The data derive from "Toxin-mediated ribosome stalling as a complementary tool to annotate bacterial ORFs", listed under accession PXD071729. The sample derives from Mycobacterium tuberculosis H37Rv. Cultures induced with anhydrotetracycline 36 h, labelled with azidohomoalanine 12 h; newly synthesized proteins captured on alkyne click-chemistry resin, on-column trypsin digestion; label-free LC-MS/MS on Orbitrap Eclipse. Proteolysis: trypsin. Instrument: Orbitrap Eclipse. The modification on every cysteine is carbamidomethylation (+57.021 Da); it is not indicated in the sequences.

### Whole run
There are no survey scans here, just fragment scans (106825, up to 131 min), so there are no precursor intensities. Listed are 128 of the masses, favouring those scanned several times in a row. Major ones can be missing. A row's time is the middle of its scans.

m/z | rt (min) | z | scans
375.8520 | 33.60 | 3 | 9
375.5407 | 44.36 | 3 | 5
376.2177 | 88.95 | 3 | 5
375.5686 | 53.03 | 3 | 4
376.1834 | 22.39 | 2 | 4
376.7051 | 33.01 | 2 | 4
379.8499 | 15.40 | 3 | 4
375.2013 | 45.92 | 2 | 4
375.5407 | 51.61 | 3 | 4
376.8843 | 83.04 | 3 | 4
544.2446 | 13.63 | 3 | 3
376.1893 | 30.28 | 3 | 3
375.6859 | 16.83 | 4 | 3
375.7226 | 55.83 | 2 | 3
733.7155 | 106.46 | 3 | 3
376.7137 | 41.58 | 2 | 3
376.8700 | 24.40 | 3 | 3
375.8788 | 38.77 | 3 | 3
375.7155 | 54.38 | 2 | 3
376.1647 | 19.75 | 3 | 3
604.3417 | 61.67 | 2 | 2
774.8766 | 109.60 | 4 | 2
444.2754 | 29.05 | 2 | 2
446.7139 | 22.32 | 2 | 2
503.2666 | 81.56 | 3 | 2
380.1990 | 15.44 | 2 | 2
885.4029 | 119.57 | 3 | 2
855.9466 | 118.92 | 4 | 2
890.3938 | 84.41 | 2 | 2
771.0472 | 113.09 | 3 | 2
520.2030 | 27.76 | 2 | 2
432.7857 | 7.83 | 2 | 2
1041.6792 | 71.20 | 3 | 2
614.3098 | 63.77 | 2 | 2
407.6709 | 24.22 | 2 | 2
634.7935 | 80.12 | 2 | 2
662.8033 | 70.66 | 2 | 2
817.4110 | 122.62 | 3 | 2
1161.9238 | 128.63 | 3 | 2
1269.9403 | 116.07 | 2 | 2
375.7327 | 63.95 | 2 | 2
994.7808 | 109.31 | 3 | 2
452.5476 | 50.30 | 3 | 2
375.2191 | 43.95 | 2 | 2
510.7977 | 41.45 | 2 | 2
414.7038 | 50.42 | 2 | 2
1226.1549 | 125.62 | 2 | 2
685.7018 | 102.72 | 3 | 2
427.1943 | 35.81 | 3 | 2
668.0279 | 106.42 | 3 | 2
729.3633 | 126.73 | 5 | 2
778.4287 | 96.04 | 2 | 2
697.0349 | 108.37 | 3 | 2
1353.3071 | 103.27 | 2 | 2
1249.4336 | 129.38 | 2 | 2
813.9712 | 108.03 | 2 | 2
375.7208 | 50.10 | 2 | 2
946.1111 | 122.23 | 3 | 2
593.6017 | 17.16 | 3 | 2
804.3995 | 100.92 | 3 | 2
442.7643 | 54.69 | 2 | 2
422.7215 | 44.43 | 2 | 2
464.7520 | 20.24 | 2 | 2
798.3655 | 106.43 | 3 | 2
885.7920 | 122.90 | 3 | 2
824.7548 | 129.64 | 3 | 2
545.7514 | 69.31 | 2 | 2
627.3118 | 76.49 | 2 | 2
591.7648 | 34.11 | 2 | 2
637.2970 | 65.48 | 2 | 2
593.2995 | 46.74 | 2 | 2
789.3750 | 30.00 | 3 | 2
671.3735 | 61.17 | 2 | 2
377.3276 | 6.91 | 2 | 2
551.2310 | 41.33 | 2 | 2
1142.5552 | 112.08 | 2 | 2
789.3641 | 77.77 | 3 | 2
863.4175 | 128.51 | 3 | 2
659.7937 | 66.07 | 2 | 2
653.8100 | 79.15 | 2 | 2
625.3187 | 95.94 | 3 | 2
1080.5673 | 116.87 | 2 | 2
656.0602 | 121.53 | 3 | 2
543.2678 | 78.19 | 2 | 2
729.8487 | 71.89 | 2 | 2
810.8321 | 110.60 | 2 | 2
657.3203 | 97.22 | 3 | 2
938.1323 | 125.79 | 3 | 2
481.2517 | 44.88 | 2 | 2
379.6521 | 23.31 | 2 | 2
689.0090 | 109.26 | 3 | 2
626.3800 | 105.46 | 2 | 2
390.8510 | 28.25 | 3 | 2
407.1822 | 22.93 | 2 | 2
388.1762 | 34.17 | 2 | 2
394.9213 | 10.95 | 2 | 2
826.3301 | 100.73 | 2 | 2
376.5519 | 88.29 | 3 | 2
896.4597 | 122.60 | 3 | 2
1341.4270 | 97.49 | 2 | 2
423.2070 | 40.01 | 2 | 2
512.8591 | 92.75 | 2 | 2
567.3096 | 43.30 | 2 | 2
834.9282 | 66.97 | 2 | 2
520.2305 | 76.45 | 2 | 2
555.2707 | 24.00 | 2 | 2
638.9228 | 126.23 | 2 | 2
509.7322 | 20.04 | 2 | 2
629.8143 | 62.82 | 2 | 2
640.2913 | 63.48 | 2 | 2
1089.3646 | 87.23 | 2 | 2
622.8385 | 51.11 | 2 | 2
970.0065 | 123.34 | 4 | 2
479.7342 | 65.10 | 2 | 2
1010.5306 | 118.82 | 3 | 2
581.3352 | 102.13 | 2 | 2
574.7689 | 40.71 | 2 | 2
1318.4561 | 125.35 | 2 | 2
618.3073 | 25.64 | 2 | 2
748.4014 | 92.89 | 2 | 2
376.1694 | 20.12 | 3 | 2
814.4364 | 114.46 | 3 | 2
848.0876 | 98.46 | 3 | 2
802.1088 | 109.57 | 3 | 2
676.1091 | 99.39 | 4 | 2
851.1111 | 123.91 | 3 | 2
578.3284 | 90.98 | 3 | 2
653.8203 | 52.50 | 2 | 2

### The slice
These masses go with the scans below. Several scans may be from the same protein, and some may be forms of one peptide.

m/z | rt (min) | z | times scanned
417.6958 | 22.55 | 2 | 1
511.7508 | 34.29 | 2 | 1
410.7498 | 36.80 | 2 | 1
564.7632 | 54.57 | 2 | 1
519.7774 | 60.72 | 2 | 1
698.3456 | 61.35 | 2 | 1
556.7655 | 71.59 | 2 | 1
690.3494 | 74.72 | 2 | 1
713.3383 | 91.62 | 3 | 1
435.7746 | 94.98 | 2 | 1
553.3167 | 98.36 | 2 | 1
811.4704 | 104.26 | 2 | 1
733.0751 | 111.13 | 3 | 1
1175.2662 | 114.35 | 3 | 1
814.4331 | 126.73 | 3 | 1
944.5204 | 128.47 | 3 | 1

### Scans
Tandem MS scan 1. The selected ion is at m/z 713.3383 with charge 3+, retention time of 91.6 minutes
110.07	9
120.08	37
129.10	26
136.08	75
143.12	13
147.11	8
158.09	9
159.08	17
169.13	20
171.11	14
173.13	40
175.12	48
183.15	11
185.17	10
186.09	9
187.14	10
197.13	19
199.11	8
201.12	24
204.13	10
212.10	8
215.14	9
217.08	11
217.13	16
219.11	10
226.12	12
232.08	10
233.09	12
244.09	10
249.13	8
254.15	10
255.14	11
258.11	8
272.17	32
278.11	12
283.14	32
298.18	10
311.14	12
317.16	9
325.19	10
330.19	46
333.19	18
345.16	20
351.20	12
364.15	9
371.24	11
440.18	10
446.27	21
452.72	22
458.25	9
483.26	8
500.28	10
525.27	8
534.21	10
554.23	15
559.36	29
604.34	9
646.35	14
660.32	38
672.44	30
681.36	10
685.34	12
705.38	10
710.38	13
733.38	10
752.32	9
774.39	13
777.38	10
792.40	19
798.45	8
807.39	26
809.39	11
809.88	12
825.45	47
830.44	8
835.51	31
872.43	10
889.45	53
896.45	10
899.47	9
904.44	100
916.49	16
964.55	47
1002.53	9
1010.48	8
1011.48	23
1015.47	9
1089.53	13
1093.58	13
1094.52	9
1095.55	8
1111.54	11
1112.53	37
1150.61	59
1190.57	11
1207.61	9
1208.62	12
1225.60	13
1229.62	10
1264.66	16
Best match: YFENPTPVTGQPFCEVPR [0.99]
Peaks accounted for: 175.12 y1 +R, 272.17 y2 +P, 371.24 y3 +V, 500.28 y4 +E, 660.32 y5 +C, 807.39 y6 +F, 904.44 y7 +P, 452.72 y7++, 1089.53 y9 +GQ, 1190.57 y10 +T, 311.14 b2 +YF, 440.18 b3 +E, 554.23 b4 +N, 752.32 b6 +PT, 158.09 y1-NH3, 255.14 y2-NH3, 483.26 y4-NH3, 1015.47 y8-NH3, 685.34 y12-NH3++, 283.14 a2, 298.18 int(TPV), 534.21 int(PFCE), 120.08 Imm-F, 136.08 Imm-Y

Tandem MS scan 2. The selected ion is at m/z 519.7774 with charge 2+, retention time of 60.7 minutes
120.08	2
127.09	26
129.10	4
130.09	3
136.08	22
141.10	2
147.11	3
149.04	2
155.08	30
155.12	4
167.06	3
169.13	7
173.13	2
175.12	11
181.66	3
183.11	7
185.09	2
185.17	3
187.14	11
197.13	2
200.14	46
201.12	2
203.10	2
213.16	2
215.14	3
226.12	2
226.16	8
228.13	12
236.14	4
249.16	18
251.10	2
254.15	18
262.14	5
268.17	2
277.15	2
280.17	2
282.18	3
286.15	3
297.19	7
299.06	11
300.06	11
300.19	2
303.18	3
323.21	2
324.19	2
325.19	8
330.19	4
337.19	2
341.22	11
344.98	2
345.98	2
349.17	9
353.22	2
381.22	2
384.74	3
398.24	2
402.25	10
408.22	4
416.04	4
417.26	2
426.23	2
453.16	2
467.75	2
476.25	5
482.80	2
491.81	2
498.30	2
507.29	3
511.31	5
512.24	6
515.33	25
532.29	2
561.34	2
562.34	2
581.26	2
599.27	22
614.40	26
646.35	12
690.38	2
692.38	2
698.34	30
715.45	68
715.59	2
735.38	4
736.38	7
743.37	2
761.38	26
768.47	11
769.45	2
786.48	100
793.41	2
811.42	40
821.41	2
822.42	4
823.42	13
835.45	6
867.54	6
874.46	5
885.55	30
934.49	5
Best match: NLLVSYSDK [0.99]
Peaks accounted for: 147.11 y1 +K, 262.14 y2 +D, 349.17 y3 +S, 512.24 y4 +Y, 599.27 y5 +S, 698.34 y6 +V, 811.42 y7 +L, 228.13 b2 +NL, 341.22 b3 +L, 690.38 b6 +VSY, 129.10 y1-H2O, 130.09 y1-NH3, 581.26 y5-H2O, 793.41 y7-H2O, 323.21 b3-H2O, 324.19 b3-NH3, 200.14 a2, 282.18 int(LVS-H2O), 300.19 int(LVS), 453.16 int(SYSD), 136.08 Imm-Y
Further peaks fit a co-eluting peptide: GPVATVLVQR, charge 2, m/z 520.32; its peaks: 155.08 b2, 175.12 y1, 254.15 b3, 303.18 y2, 325.19 b4, 402.25 y3, 426.23 b5, 515.33 y4, 614.40 y5, 715.45 y6, 786.48 y7, 885.55 y8

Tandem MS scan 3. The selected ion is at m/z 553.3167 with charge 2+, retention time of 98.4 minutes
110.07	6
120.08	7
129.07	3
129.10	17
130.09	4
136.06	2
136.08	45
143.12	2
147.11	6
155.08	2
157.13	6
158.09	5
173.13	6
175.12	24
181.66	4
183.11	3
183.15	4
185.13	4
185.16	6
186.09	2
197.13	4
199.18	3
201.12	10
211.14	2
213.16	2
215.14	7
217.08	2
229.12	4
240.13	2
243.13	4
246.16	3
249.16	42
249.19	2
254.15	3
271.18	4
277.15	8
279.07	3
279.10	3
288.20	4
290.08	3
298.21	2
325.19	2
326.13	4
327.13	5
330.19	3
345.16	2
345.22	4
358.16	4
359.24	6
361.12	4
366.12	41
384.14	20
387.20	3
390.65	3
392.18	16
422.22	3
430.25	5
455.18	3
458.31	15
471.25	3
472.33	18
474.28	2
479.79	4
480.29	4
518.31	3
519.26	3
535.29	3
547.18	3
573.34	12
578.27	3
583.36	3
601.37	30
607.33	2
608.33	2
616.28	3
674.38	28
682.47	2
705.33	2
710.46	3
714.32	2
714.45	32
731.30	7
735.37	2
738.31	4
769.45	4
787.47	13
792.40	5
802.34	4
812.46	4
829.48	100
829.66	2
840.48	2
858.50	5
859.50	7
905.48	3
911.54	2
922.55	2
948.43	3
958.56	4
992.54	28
Best match: LYDIELALR [0.99]
Peaks accounted for: 175.12 y1 +R, 288.20 y2 +L, 359.24 y3 +A, 472.33 y4 +L, 601.37 y5 +E, 714.45 y6 +I, 829.48 y7 +D, 992.54 y8 +Y, 277.15 b2 +LY, 392.18 b3 +D, 158.09 y1-NH3, 271.18 y2-NH3, 583.36 y5-H2O, 249.16 a2, 201.12 int(DI-CO), 215.14 int(IE-CO), 229.12 int(DI), 243.13 int(IE), 279.10 int(YD), 298.21 int(LAL), 358.16 int(DIE), 471.25 int(DIEL), 136.08 Imm-Y
Further peaks fit a co-eluting peptide: LACEAADAALTDLVAR, charge 3, m/z 553.95; its peaks: 185.13 b2, 246.16 y2, 345.16 b3, 345.22 y3, 458.31 y4, 573.34 y5, 616.28 b6, 674.38 y6, 731.30 b7, 787.47 y7, 802.34 b8, 858.50 y8

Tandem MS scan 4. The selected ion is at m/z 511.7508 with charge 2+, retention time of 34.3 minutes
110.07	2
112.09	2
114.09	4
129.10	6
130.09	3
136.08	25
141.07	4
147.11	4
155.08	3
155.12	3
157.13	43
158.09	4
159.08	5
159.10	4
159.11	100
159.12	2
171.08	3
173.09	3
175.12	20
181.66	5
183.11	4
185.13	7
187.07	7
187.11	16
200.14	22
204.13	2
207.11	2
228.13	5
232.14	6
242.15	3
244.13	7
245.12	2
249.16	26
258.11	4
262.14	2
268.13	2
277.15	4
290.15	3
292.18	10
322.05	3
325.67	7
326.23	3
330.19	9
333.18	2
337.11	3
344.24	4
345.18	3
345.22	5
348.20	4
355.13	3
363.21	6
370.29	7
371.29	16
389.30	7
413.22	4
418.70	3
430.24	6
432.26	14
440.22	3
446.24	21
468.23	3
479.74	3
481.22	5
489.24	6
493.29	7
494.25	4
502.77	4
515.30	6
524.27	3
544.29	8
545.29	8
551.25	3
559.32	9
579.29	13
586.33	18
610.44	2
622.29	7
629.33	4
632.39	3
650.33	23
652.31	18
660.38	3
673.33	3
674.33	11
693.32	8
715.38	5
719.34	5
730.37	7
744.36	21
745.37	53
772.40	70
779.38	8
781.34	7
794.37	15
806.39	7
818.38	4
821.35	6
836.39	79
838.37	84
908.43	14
Best match: SVGEAM(+15.99)SLGR [0.99]
Peaks accounted for: 175.12 y1 +R, 232.14 y2 +G, 345.22 y3 +L, 432.26 y4 +S, 579.29 y5 +M(+15.99), 290.15 y5++, 650.33 y6 +A, 325.67 y6++, 779.38 y7 +E, 836.39 y8 +G, 418.70 y8++, 468.23 y9++ +V, 187.11 b2 +SV, 244.13 b3 +G, 158.09 y1-NH3, 515.30 y5-CH4SO, 586.33 y6-CH4SO, 715.38 y7-CH4SO, 772.40 y8-CH4SO, 818.38 y8-H2O, 159.11 a2, 258.11 int(GEA), 112.09 Imm-R-NH3
Further peaks fit a co-eluting peptide: LYAENPSAR, charge 2, m/z 510.76; its peaks: 277.15 b2, 430.24 y4, 544.29 y5, 673.33 y6, 744.36 y7

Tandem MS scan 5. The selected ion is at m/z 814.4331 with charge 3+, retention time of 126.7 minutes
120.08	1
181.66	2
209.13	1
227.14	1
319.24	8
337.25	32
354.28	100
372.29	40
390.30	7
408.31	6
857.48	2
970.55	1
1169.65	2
Best match: VAEASGVDPWFIAQINELVNLR [0.60]
Peaks accounted for: 857.48 y7, 970.55 y8 +I, 1169.65 y10 +AQ, 120.08 Imm-F

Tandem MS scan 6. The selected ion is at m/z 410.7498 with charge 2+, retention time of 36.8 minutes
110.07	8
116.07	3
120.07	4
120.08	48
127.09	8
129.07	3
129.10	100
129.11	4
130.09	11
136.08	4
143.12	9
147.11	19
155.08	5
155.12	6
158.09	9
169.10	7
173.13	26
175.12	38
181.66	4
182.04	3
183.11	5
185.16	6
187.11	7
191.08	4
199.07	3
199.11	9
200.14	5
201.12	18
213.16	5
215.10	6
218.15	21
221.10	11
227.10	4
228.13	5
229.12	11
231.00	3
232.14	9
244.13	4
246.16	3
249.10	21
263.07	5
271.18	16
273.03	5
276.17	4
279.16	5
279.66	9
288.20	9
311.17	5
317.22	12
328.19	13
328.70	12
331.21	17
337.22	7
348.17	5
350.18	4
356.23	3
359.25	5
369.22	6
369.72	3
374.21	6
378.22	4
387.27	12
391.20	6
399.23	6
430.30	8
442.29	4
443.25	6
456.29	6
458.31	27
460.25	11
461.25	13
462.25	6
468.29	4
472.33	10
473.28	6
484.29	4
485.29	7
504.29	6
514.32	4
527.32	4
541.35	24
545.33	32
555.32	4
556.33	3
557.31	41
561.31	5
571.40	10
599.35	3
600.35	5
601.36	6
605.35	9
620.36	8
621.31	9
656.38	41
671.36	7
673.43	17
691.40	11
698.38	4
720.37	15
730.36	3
Best match: FKDIVAK [0.99]
Peaks accounted for: 147.11 y1 +K, 218.15 y2 +A, 317.22 y3 +V, 430.30 y4 +I, 545.33 y5 +D, 673.43 y6 +K, 337.22 y6++, 276.17 b2 +FK, 391.20 b3 +D, 504.29 b4 +I, 129.10 y1-H2O, 130.09 y1-NH3, 200.14 y2-H2O, 201.12 y2-NH3, 527.32 y5-H2O, 244.13 b4-NH3++, 656.38 b6-H2O, 328.70 b6-H2O++, 328.19 int(DIV), 456.29 int(KDIV), 120.08 Imm-F

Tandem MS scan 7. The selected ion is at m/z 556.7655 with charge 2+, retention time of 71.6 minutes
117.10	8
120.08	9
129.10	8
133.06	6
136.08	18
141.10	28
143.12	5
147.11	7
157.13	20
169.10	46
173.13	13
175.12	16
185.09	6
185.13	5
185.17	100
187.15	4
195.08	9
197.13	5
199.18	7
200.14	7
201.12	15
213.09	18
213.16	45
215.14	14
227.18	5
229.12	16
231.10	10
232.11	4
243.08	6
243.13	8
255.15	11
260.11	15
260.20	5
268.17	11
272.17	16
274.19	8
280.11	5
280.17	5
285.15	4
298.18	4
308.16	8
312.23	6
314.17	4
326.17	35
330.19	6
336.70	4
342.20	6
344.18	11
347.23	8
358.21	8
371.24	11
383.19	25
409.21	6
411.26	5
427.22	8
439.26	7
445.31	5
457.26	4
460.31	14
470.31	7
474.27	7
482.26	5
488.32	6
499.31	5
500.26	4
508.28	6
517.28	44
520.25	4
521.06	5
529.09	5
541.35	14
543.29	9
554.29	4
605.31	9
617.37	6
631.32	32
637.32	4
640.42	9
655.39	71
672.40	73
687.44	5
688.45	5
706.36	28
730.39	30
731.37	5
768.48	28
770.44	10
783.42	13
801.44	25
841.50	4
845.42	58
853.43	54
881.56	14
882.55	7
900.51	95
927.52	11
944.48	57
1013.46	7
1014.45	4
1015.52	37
Best match: VCFTMAEVR [0.90]
Peaks accounted for: 175.12 y1 +R, 274.19 y2 +V, 474.27 y4 +AE, 605.31 y5 +M, 706.36 y6 +T, 853.43 y7 +F, 427.22 y7++, 1013.46 y8 +C, 260.11 b2 +VC, 232.11 a2, 120.08 Imm-F
Further peaks fit a co-eluting peptide: ETLLVGQVPR, charge 2, m/z 556.33; its peaks: 231.10 b2, 272.17 y2, 344.18 b3, 371.24 y3, 655.39 y6, 768.48 y7, 881.56 y8

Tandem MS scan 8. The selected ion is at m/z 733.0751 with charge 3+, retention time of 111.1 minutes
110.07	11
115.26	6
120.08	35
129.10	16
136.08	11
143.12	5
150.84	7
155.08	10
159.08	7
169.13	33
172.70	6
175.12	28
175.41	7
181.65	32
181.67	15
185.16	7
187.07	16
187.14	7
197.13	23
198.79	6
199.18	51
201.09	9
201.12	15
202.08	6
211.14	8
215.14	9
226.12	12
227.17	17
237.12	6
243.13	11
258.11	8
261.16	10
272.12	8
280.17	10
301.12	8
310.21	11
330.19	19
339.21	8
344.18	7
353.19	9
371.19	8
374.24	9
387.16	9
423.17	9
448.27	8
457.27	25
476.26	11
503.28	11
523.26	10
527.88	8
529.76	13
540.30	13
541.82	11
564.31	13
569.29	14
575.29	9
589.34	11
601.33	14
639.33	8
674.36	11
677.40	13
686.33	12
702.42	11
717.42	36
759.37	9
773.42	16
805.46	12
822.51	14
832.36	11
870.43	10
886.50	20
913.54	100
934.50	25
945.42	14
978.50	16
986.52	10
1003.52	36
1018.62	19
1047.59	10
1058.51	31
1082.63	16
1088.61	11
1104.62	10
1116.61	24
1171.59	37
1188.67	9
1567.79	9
Best match: LIMQYASHNLIPVTLELGGK [0.90]
Peaks accounted for: 261.16 y3 +GGK, 374.24 y4 +L, 503.28 y5 +E, 717.42 y7 +TL, 913.54 y9 +PV, 457.27 y9++, 227.17 b2 +LI, 1058.51 b9, 529.76 b9++, 1171.59 b10 +L, 129.10 y1-H2O, 448.27 y9-H2O++, 199.18 a2, 310.21 int(IPV), 344.18 int(TLE), 423.17 int(MQY), 540.30 int(PVTLE), 110.07 Imm-H, 136.08 Imm-Y
Further peaks fit a co-eluting peptide: HGPIALIEDGLPVIVVM(+15.99)PSPK, charge 3, m/z 733.41; its peaks: 476.26 b5, 575.29 y5, 589.34 b6, 674.36 y6, 773.42 y7, 1003.52 b10, 1082.63 y10, 1116.61 b11

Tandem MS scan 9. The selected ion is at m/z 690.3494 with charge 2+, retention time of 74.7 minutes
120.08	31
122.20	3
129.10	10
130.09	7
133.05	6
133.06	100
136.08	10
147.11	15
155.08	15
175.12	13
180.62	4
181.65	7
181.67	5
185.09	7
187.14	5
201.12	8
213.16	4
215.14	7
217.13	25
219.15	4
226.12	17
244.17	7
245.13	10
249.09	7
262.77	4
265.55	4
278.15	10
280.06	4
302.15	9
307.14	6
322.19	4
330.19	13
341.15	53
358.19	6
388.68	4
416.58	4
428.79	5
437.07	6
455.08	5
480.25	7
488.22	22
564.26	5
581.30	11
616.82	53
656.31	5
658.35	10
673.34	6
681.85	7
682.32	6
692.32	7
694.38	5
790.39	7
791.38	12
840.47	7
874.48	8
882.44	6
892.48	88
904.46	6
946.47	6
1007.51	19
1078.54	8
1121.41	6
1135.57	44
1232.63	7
Best match: FPGADPTLTTTMK [0.99]
Peaks accounted for: 147.11 y1 +K, 278.15 y2 +M, 480.25 y4 +TT, 581.30 y5 +T, 694.38 y6 +L, 892.48 y8 +PT, 1007.51 y9 +D, 1078.54 y10 +A, 1135.57 y11 +G, 1232.63 y12 +P, 616.82 y12++, 245.13 b2 +FP, 302.15 b3 +G, 488.22 b5 +AD, 129.10 y1-H2O, 130.09 y1-NH3, 564.26 y5-NH3, 874.48 y8-H2O, 882.44 b9-H2O, 217.13 a2, 681.85 parent-NH3++, 155.08 int(PG), 187.14 int(TL-CO), 215.14 int(TL), 226.12 int(PGA), 341.15 int(PGAD), 120.08 Imm-F

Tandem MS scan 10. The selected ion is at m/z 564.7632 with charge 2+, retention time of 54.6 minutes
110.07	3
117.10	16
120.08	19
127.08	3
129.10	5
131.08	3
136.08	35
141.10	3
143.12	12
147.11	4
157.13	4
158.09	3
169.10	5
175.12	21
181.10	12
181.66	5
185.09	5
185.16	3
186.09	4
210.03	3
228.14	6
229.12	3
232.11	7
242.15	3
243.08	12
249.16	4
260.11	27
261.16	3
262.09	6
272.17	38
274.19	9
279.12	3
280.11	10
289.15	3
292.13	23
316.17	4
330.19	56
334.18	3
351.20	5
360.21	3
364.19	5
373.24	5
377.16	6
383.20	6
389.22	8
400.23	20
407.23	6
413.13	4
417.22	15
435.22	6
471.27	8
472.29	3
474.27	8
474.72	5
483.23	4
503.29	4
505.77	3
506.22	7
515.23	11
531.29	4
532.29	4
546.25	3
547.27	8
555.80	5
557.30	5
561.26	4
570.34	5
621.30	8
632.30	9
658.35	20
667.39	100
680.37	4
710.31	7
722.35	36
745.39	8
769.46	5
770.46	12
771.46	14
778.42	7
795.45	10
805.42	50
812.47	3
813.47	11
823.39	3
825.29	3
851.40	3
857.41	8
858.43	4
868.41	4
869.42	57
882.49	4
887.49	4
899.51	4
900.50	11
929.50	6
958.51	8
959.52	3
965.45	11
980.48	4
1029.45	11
Compared with scan 7, the neutral mass is about 16.00 Da heavier. Shared peaks include that scan's b2, y1, y2 and y4. Moved by the same mass, divided by the ion's charge: that scan's y5 to 621.30, y6 to 722.35, y7 to 869.42, y7++ to 435.22, y8 to 1029.45.
Best match: VCFTM(+15.99)AEVR [0.99]
Peaks accounted for: 175.12 y1 +R, 274.19 y2 +V, 474.27 y4 +AE, 621.30 y5 +M(+15.99), 722.35 y6 +T, 869.42 y7 +F, 435.22 y7++, 1029.45 y8 +C, 515.23 y8++, 260.11 b2 +VC, 158.09 y1-NH3, 557.30 y5-CH4SO, 658.35 y6-CH4SO, 805.42 y7-CH4SO, 851.40 y7-H2O, 965.45 y8-CH4SO, 483.23 y8-CH4SO++, 506.22 y8-H2O++, 232.11 a2, 120.08 Imm-F

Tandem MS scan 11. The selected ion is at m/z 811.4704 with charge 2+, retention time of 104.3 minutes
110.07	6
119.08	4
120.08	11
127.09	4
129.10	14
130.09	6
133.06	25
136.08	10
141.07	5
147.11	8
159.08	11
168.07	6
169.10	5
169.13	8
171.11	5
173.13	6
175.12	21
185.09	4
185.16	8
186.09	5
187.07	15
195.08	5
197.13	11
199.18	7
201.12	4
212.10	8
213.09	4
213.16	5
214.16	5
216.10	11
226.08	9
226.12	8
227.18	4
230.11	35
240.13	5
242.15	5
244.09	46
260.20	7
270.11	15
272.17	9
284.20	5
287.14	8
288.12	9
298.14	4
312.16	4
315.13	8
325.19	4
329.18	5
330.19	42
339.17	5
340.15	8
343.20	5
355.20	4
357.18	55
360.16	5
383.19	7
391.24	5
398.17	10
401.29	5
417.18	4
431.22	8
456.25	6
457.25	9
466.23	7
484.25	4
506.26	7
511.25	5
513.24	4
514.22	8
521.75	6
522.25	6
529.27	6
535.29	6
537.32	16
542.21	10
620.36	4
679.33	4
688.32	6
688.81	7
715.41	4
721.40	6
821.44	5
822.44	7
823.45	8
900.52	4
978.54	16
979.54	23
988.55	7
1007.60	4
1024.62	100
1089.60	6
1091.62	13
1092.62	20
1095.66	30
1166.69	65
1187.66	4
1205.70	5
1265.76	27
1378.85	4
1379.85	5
Best match: NELVAAPVLNAELLR [0.99]
Peaks accounted for: 175.12 y1 +R, 401.29 y3 +LL, 715.41 y6 +NAE, 1024.62 y9 +PVL, 1095.66 y10 +A, 1166.69 y11 +A, 1265.76 y12 +V, 1378.85 y13 +L, 244.09 b2 +NE, 357.18 b3 +L, 456.25 b4 +V, 1007.60 y9-NH3, 226.08 b2-H2O, 339.17 b3-H2O, 340.15 b3-NH3, 216.10 a2, 329.18 a3, 240.13 int(AAP), 242.15 int(VAA), 284.20 int(LVA), 315.13 int(NAE), 1379.85 y13 iso1
Further peaks fit a co-eluting peptide: GETQILGVTTLDMIK, charge 2, m/z 809.94; its peaks: 147.11 y1, 187.07 b2, 260.20 y2, 288.12 b3, 391.24 y3, 506.26 y4, 529.27 b5, 821.44 y7

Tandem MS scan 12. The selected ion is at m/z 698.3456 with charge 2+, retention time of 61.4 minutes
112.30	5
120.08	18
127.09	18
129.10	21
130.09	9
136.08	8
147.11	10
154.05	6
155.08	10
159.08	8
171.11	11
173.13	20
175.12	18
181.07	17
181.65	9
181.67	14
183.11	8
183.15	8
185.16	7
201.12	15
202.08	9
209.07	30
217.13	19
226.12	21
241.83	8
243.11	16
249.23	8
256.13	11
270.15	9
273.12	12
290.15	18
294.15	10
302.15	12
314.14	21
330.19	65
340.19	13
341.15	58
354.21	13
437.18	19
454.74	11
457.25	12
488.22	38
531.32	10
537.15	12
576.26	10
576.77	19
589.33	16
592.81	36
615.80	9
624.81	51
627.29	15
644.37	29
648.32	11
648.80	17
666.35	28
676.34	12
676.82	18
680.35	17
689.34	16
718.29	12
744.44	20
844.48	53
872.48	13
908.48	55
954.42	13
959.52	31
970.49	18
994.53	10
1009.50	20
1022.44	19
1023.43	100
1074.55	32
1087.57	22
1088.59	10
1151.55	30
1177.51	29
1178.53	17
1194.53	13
Compared with scan 9, this peptide measures about 15.99 Da heavier. Shared peaks include that scan's b3, b5 and y1. Moved by the same mass, divided by the ion's charge: scan 9's y2 to 294.15, y8 to 908.48, y11 to 1151.55, y12++ to 624.81.
Best match: FPGADPTLTTTM(+15.99)K [0.99]
Peaks accounted for: 147.11 y1 +K, 294.15 y2 +M(+15.99), 908.48 y8, 454.74 y8++, 1151.55 y11 +GAD, 624.81 y12++ +P, 302.15 b3 +FPG, 488.22 b5 +AD, 129.10 y1-H2O, 130.09 y1-NH3, 844.48 y8-CH4SO, 1087.57 y11-CH4SO, 592.81 y12-CH4SO++, 615.80 y12-H2O++, 217.13 a2, 666.35 parent-CH4SO++, 689.34 parent-H2O++, 120.08 Imm-F

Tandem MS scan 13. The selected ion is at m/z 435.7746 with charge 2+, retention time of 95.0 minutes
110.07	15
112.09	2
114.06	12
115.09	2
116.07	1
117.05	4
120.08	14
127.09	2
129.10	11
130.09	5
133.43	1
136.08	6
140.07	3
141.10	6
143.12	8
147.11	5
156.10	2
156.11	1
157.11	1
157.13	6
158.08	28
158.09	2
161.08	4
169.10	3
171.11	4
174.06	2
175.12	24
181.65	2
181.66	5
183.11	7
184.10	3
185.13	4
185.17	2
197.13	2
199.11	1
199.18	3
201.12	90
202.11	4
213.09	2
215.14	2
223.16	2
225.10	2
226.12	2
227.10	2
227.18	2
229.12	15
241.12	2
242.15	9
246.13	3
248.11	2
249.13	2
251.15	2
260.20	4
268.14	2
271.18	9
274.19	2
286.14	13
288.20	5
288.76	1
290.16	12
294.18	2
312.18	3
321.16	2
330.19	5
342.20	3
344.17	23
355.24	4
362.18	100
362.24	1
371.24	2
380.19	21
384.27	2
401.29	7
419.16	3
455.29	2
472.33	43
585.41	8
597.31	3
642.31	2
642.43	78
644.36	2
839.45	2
Best match: DLGIAILR [0.99]
Peaks accounted for: 175.12 y1 +R, 288.20 y2 +L, 401.29 y3 +I, 472.33 y4 +A, 585.41 y5 +I, 642.43 y6 +G, 229.12 b2 +DL, 286.14 b3 +G, 157.11 y1-H2O, 158.09 y1-NH3, 271.18 y2-NH3, 384.27 y3-NH3, 455.29 y4-NH3, 201.12 a2, 143.12 int(LG-CO), 157.13 int(IA-CO), 171.11 int(LG), 185.13 int(IA), 199.18 int(IL-CO), 227.18 int(IL), 242.15 int(GIA), 355.24 int(LGIA), 112.09 Imm-R-NH3

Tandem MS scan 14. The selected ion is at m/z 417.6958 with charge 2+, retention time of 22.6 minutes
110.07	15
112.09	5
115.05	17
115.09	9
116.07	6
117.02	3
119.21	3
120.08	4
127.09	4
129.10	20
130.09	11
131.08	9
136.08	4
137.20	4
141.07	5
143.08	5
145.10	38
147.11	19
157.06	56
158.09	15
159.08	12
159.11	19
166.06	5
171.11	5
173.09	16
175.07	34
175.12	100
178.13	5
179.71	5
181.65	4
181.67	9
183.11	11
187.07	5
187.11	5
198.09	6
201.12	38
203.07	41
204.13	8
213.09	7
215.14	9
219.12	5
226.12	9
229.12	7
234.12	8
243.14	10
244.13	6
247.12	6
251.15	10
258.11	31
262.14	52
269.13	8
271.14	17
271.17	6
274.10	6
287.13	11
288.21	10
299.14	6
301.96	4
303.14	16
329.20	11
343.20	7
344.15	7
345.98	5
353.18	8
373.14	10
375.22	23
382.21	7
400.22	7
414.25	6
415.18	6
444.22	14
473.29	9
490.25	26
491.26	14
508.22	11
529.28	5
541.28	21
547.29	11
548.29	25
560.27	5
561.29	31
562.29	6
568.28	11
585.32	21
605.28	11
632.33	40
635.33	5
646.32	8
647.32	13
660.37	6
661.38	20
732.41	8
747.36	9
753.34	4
Best match: SDAADIDK [0.99]
Peaks accounted for: 147.11 y1 +K, 262.14 y2 +D, 375.22 y3 +I, 490.25 y4 +D, 561.29 y5 +A, 632.33 y6 +A, 747.36 y7 +D, 203.07 b2 +SD, 274.10 b3 +A, 129.10 y1-H2O, 130.09 y1-NH3, 244.13 y2-H2O, 175.07 a2, 258.11 int(DAA), 344.15 int(DID), 373.14 int(DAAD), 415.18 int(ADID)

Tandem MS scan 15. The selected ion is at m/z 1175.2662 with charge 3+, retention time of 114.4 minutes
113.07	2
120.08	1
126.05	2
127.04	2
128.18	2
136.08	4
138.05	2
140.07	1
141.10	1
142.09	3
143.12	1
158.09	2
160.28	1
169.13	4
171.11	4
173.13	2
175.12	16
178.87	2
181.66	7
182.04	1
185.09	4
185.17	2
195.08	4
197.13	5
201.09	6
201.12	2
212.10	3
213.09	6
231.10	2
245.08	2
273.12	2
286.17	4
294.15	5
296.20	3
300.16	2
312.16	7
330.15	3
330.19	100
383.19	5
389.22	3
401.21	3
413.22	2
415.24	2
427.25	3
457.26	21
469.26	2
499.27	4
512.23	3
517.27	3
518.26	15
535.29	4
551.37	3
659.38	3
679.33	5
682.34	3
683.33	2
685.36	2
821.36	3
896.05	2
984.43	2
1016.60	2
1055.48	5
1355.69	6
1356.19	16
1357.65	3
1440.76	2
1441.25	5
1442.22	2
Best match: ETVAELGLPVVVRPSFTMGGLGSGIAYSTDEVDR via the M+1 peak [0.90]
Peaks accounted for: 175.12 y1 +R, 389.22 y3 +VD, 518.26 y4 +E, 821.36 y7 +STD, 984.43 y8 +Y, 1055.48 y9 +A, 1355.69 y26++, 1440.76 y28++ +GL, 231.10 b2 +ET, 401.21 b4 +VA, 158.09 y1-NH3, 273.12 y2-NH3, 213.09 b2-H2O, 312.16 b3-H2O, 383.19 b4-H2O, 512.23 b5-H2O, 682.34 b7-H2O, 296.20 int(PVV), 300.16 int(VAE), 551.37 int(PVVVR), 120.08 Imm-F, 136.08 Imm-Y, 1356.19 y26++ iso1

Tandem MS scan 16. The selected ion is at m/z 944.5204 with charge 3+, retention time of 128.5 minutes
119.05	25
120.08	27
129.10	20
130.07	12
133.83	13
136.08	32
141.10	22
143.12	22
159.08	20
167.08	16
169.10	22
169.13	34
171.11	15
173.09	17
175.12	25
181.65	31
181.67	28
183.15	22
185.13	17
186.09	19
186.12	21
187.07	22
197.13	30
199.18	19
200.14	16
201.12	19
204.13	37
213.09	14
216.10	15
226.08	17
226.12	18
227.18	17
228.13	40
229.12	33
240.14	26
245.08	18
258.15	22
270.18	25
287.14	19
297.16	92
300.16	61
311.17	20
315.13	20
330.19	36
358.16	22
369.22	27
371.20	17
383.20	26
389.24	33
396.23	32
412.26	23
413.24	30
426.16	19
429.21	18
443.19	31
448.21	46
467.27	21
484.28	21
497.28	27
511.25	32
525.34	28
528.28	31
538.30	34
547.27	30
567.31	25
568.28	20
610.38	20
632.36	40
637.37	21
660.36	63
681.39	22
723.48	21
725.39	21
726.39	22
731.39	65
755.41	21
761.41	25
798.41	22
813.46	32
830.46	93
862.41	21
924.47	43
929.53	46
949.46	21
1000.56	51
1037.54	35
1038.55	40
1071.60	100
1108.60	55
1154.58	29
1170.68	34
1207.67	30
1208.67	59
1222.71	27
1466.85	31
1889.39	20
Best match: IDALLATLGGQTALNTAVALYESGVLEK [0.90]
Peaks accounted for: 389.24 y3 +LEK, 632.36 y6 +SGV, 761.41 y7 +E, 924.47 y8 +Y, 1037.54 y9 +L, 1108.60 y10 +A, 1207.67 y11 +V, 229.12 b2 +ID, 300.16 b3 +A, 413.24 b4 +L, 129.10 y1-H2O, 258.15 y2-H2O, 830.46 y16-H2O++, 1208.67 b13-NH3, 201.12 a2, 228.13 int(LGG), 270.18 int(GVL), 287.14 int(GQT), 136.08 Imm-Y, 1038.55 y9 iso1
Further peaks fit a co-eluting peptide: ANEAGIGLDELAITPAQVAAVVALVDEGK, charge 3, m/z 945.51; its peaks: 186.09 b2, 204.13 y2, 315.13 b3, 443.19 b5, 448.21 y4, 547.27 y5, 660.36 y6, 731.39 y7, 1000.56 y10, 1071.60 y11, 1154.58 b12, 1170.68 y12

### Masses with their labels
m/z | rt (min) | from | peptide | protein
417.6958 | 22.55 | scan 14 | SDAADIDK | Rv0458
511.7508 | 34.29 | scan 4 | SVGEAM(+15.99)SLGR | carB
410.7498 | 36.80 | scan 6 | FKDIVAK | carB
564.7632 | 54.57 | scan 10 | VCFTM(+15.99)AEVR | carB
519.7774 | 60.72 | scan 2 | NLLVSYSDK | Rv0458
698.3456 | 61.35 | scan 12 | FPGADPTLTTTM(+15.99)K | carB
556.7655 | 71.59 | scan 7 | VCFTMAEVR | carB
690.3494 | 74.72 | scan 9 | FPGADPTLTTTMK | carB
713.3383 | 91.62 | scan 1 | YFENPTPVTGQPFCEVPR | Rv0458
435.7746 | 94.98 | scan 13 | DLGIAILR | carB
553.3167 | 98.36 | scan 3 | LYDIELALR | carB
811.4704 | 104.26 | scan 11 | NELVAAPVLNAELLR | carB
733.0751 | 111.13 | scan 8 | LIMQYASHNLIPVTLELGGK | Rv0458
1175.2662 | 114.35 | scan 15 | ETVAELGLPVVVRPSFTMGGLGSGIAYSTDEVDR via the M+1 peak | carB
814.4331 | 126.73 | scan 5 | VAEASGVDPWFIAQINELVNLR (uncertain) | carB, if the peptide is right
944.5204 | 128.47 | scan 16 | IDALLATLGGQTALNTAVALYESGVLEK | carB

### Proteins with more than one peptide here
- Scans 1, 2, 8 and 14: 4 peptides of Probable aldehyde dehydrogenase (Rv0458, P9WNY1). These scans cover residues 36-61, 248-267 and 494-502 of its 507 residues.
- Scans 3, 4, 6, 7, 9, 10, 11, 12, 13, 15 and 16: 9 peptides of Carbamoyl phosphate synthase large chain (carB, P9WPK3). These scans cover residues 88-115, 137-143, 153-195, 271-278, 371-393, 438-446 and 476-490 of its 1115 residues. Scan 5 may belong here too.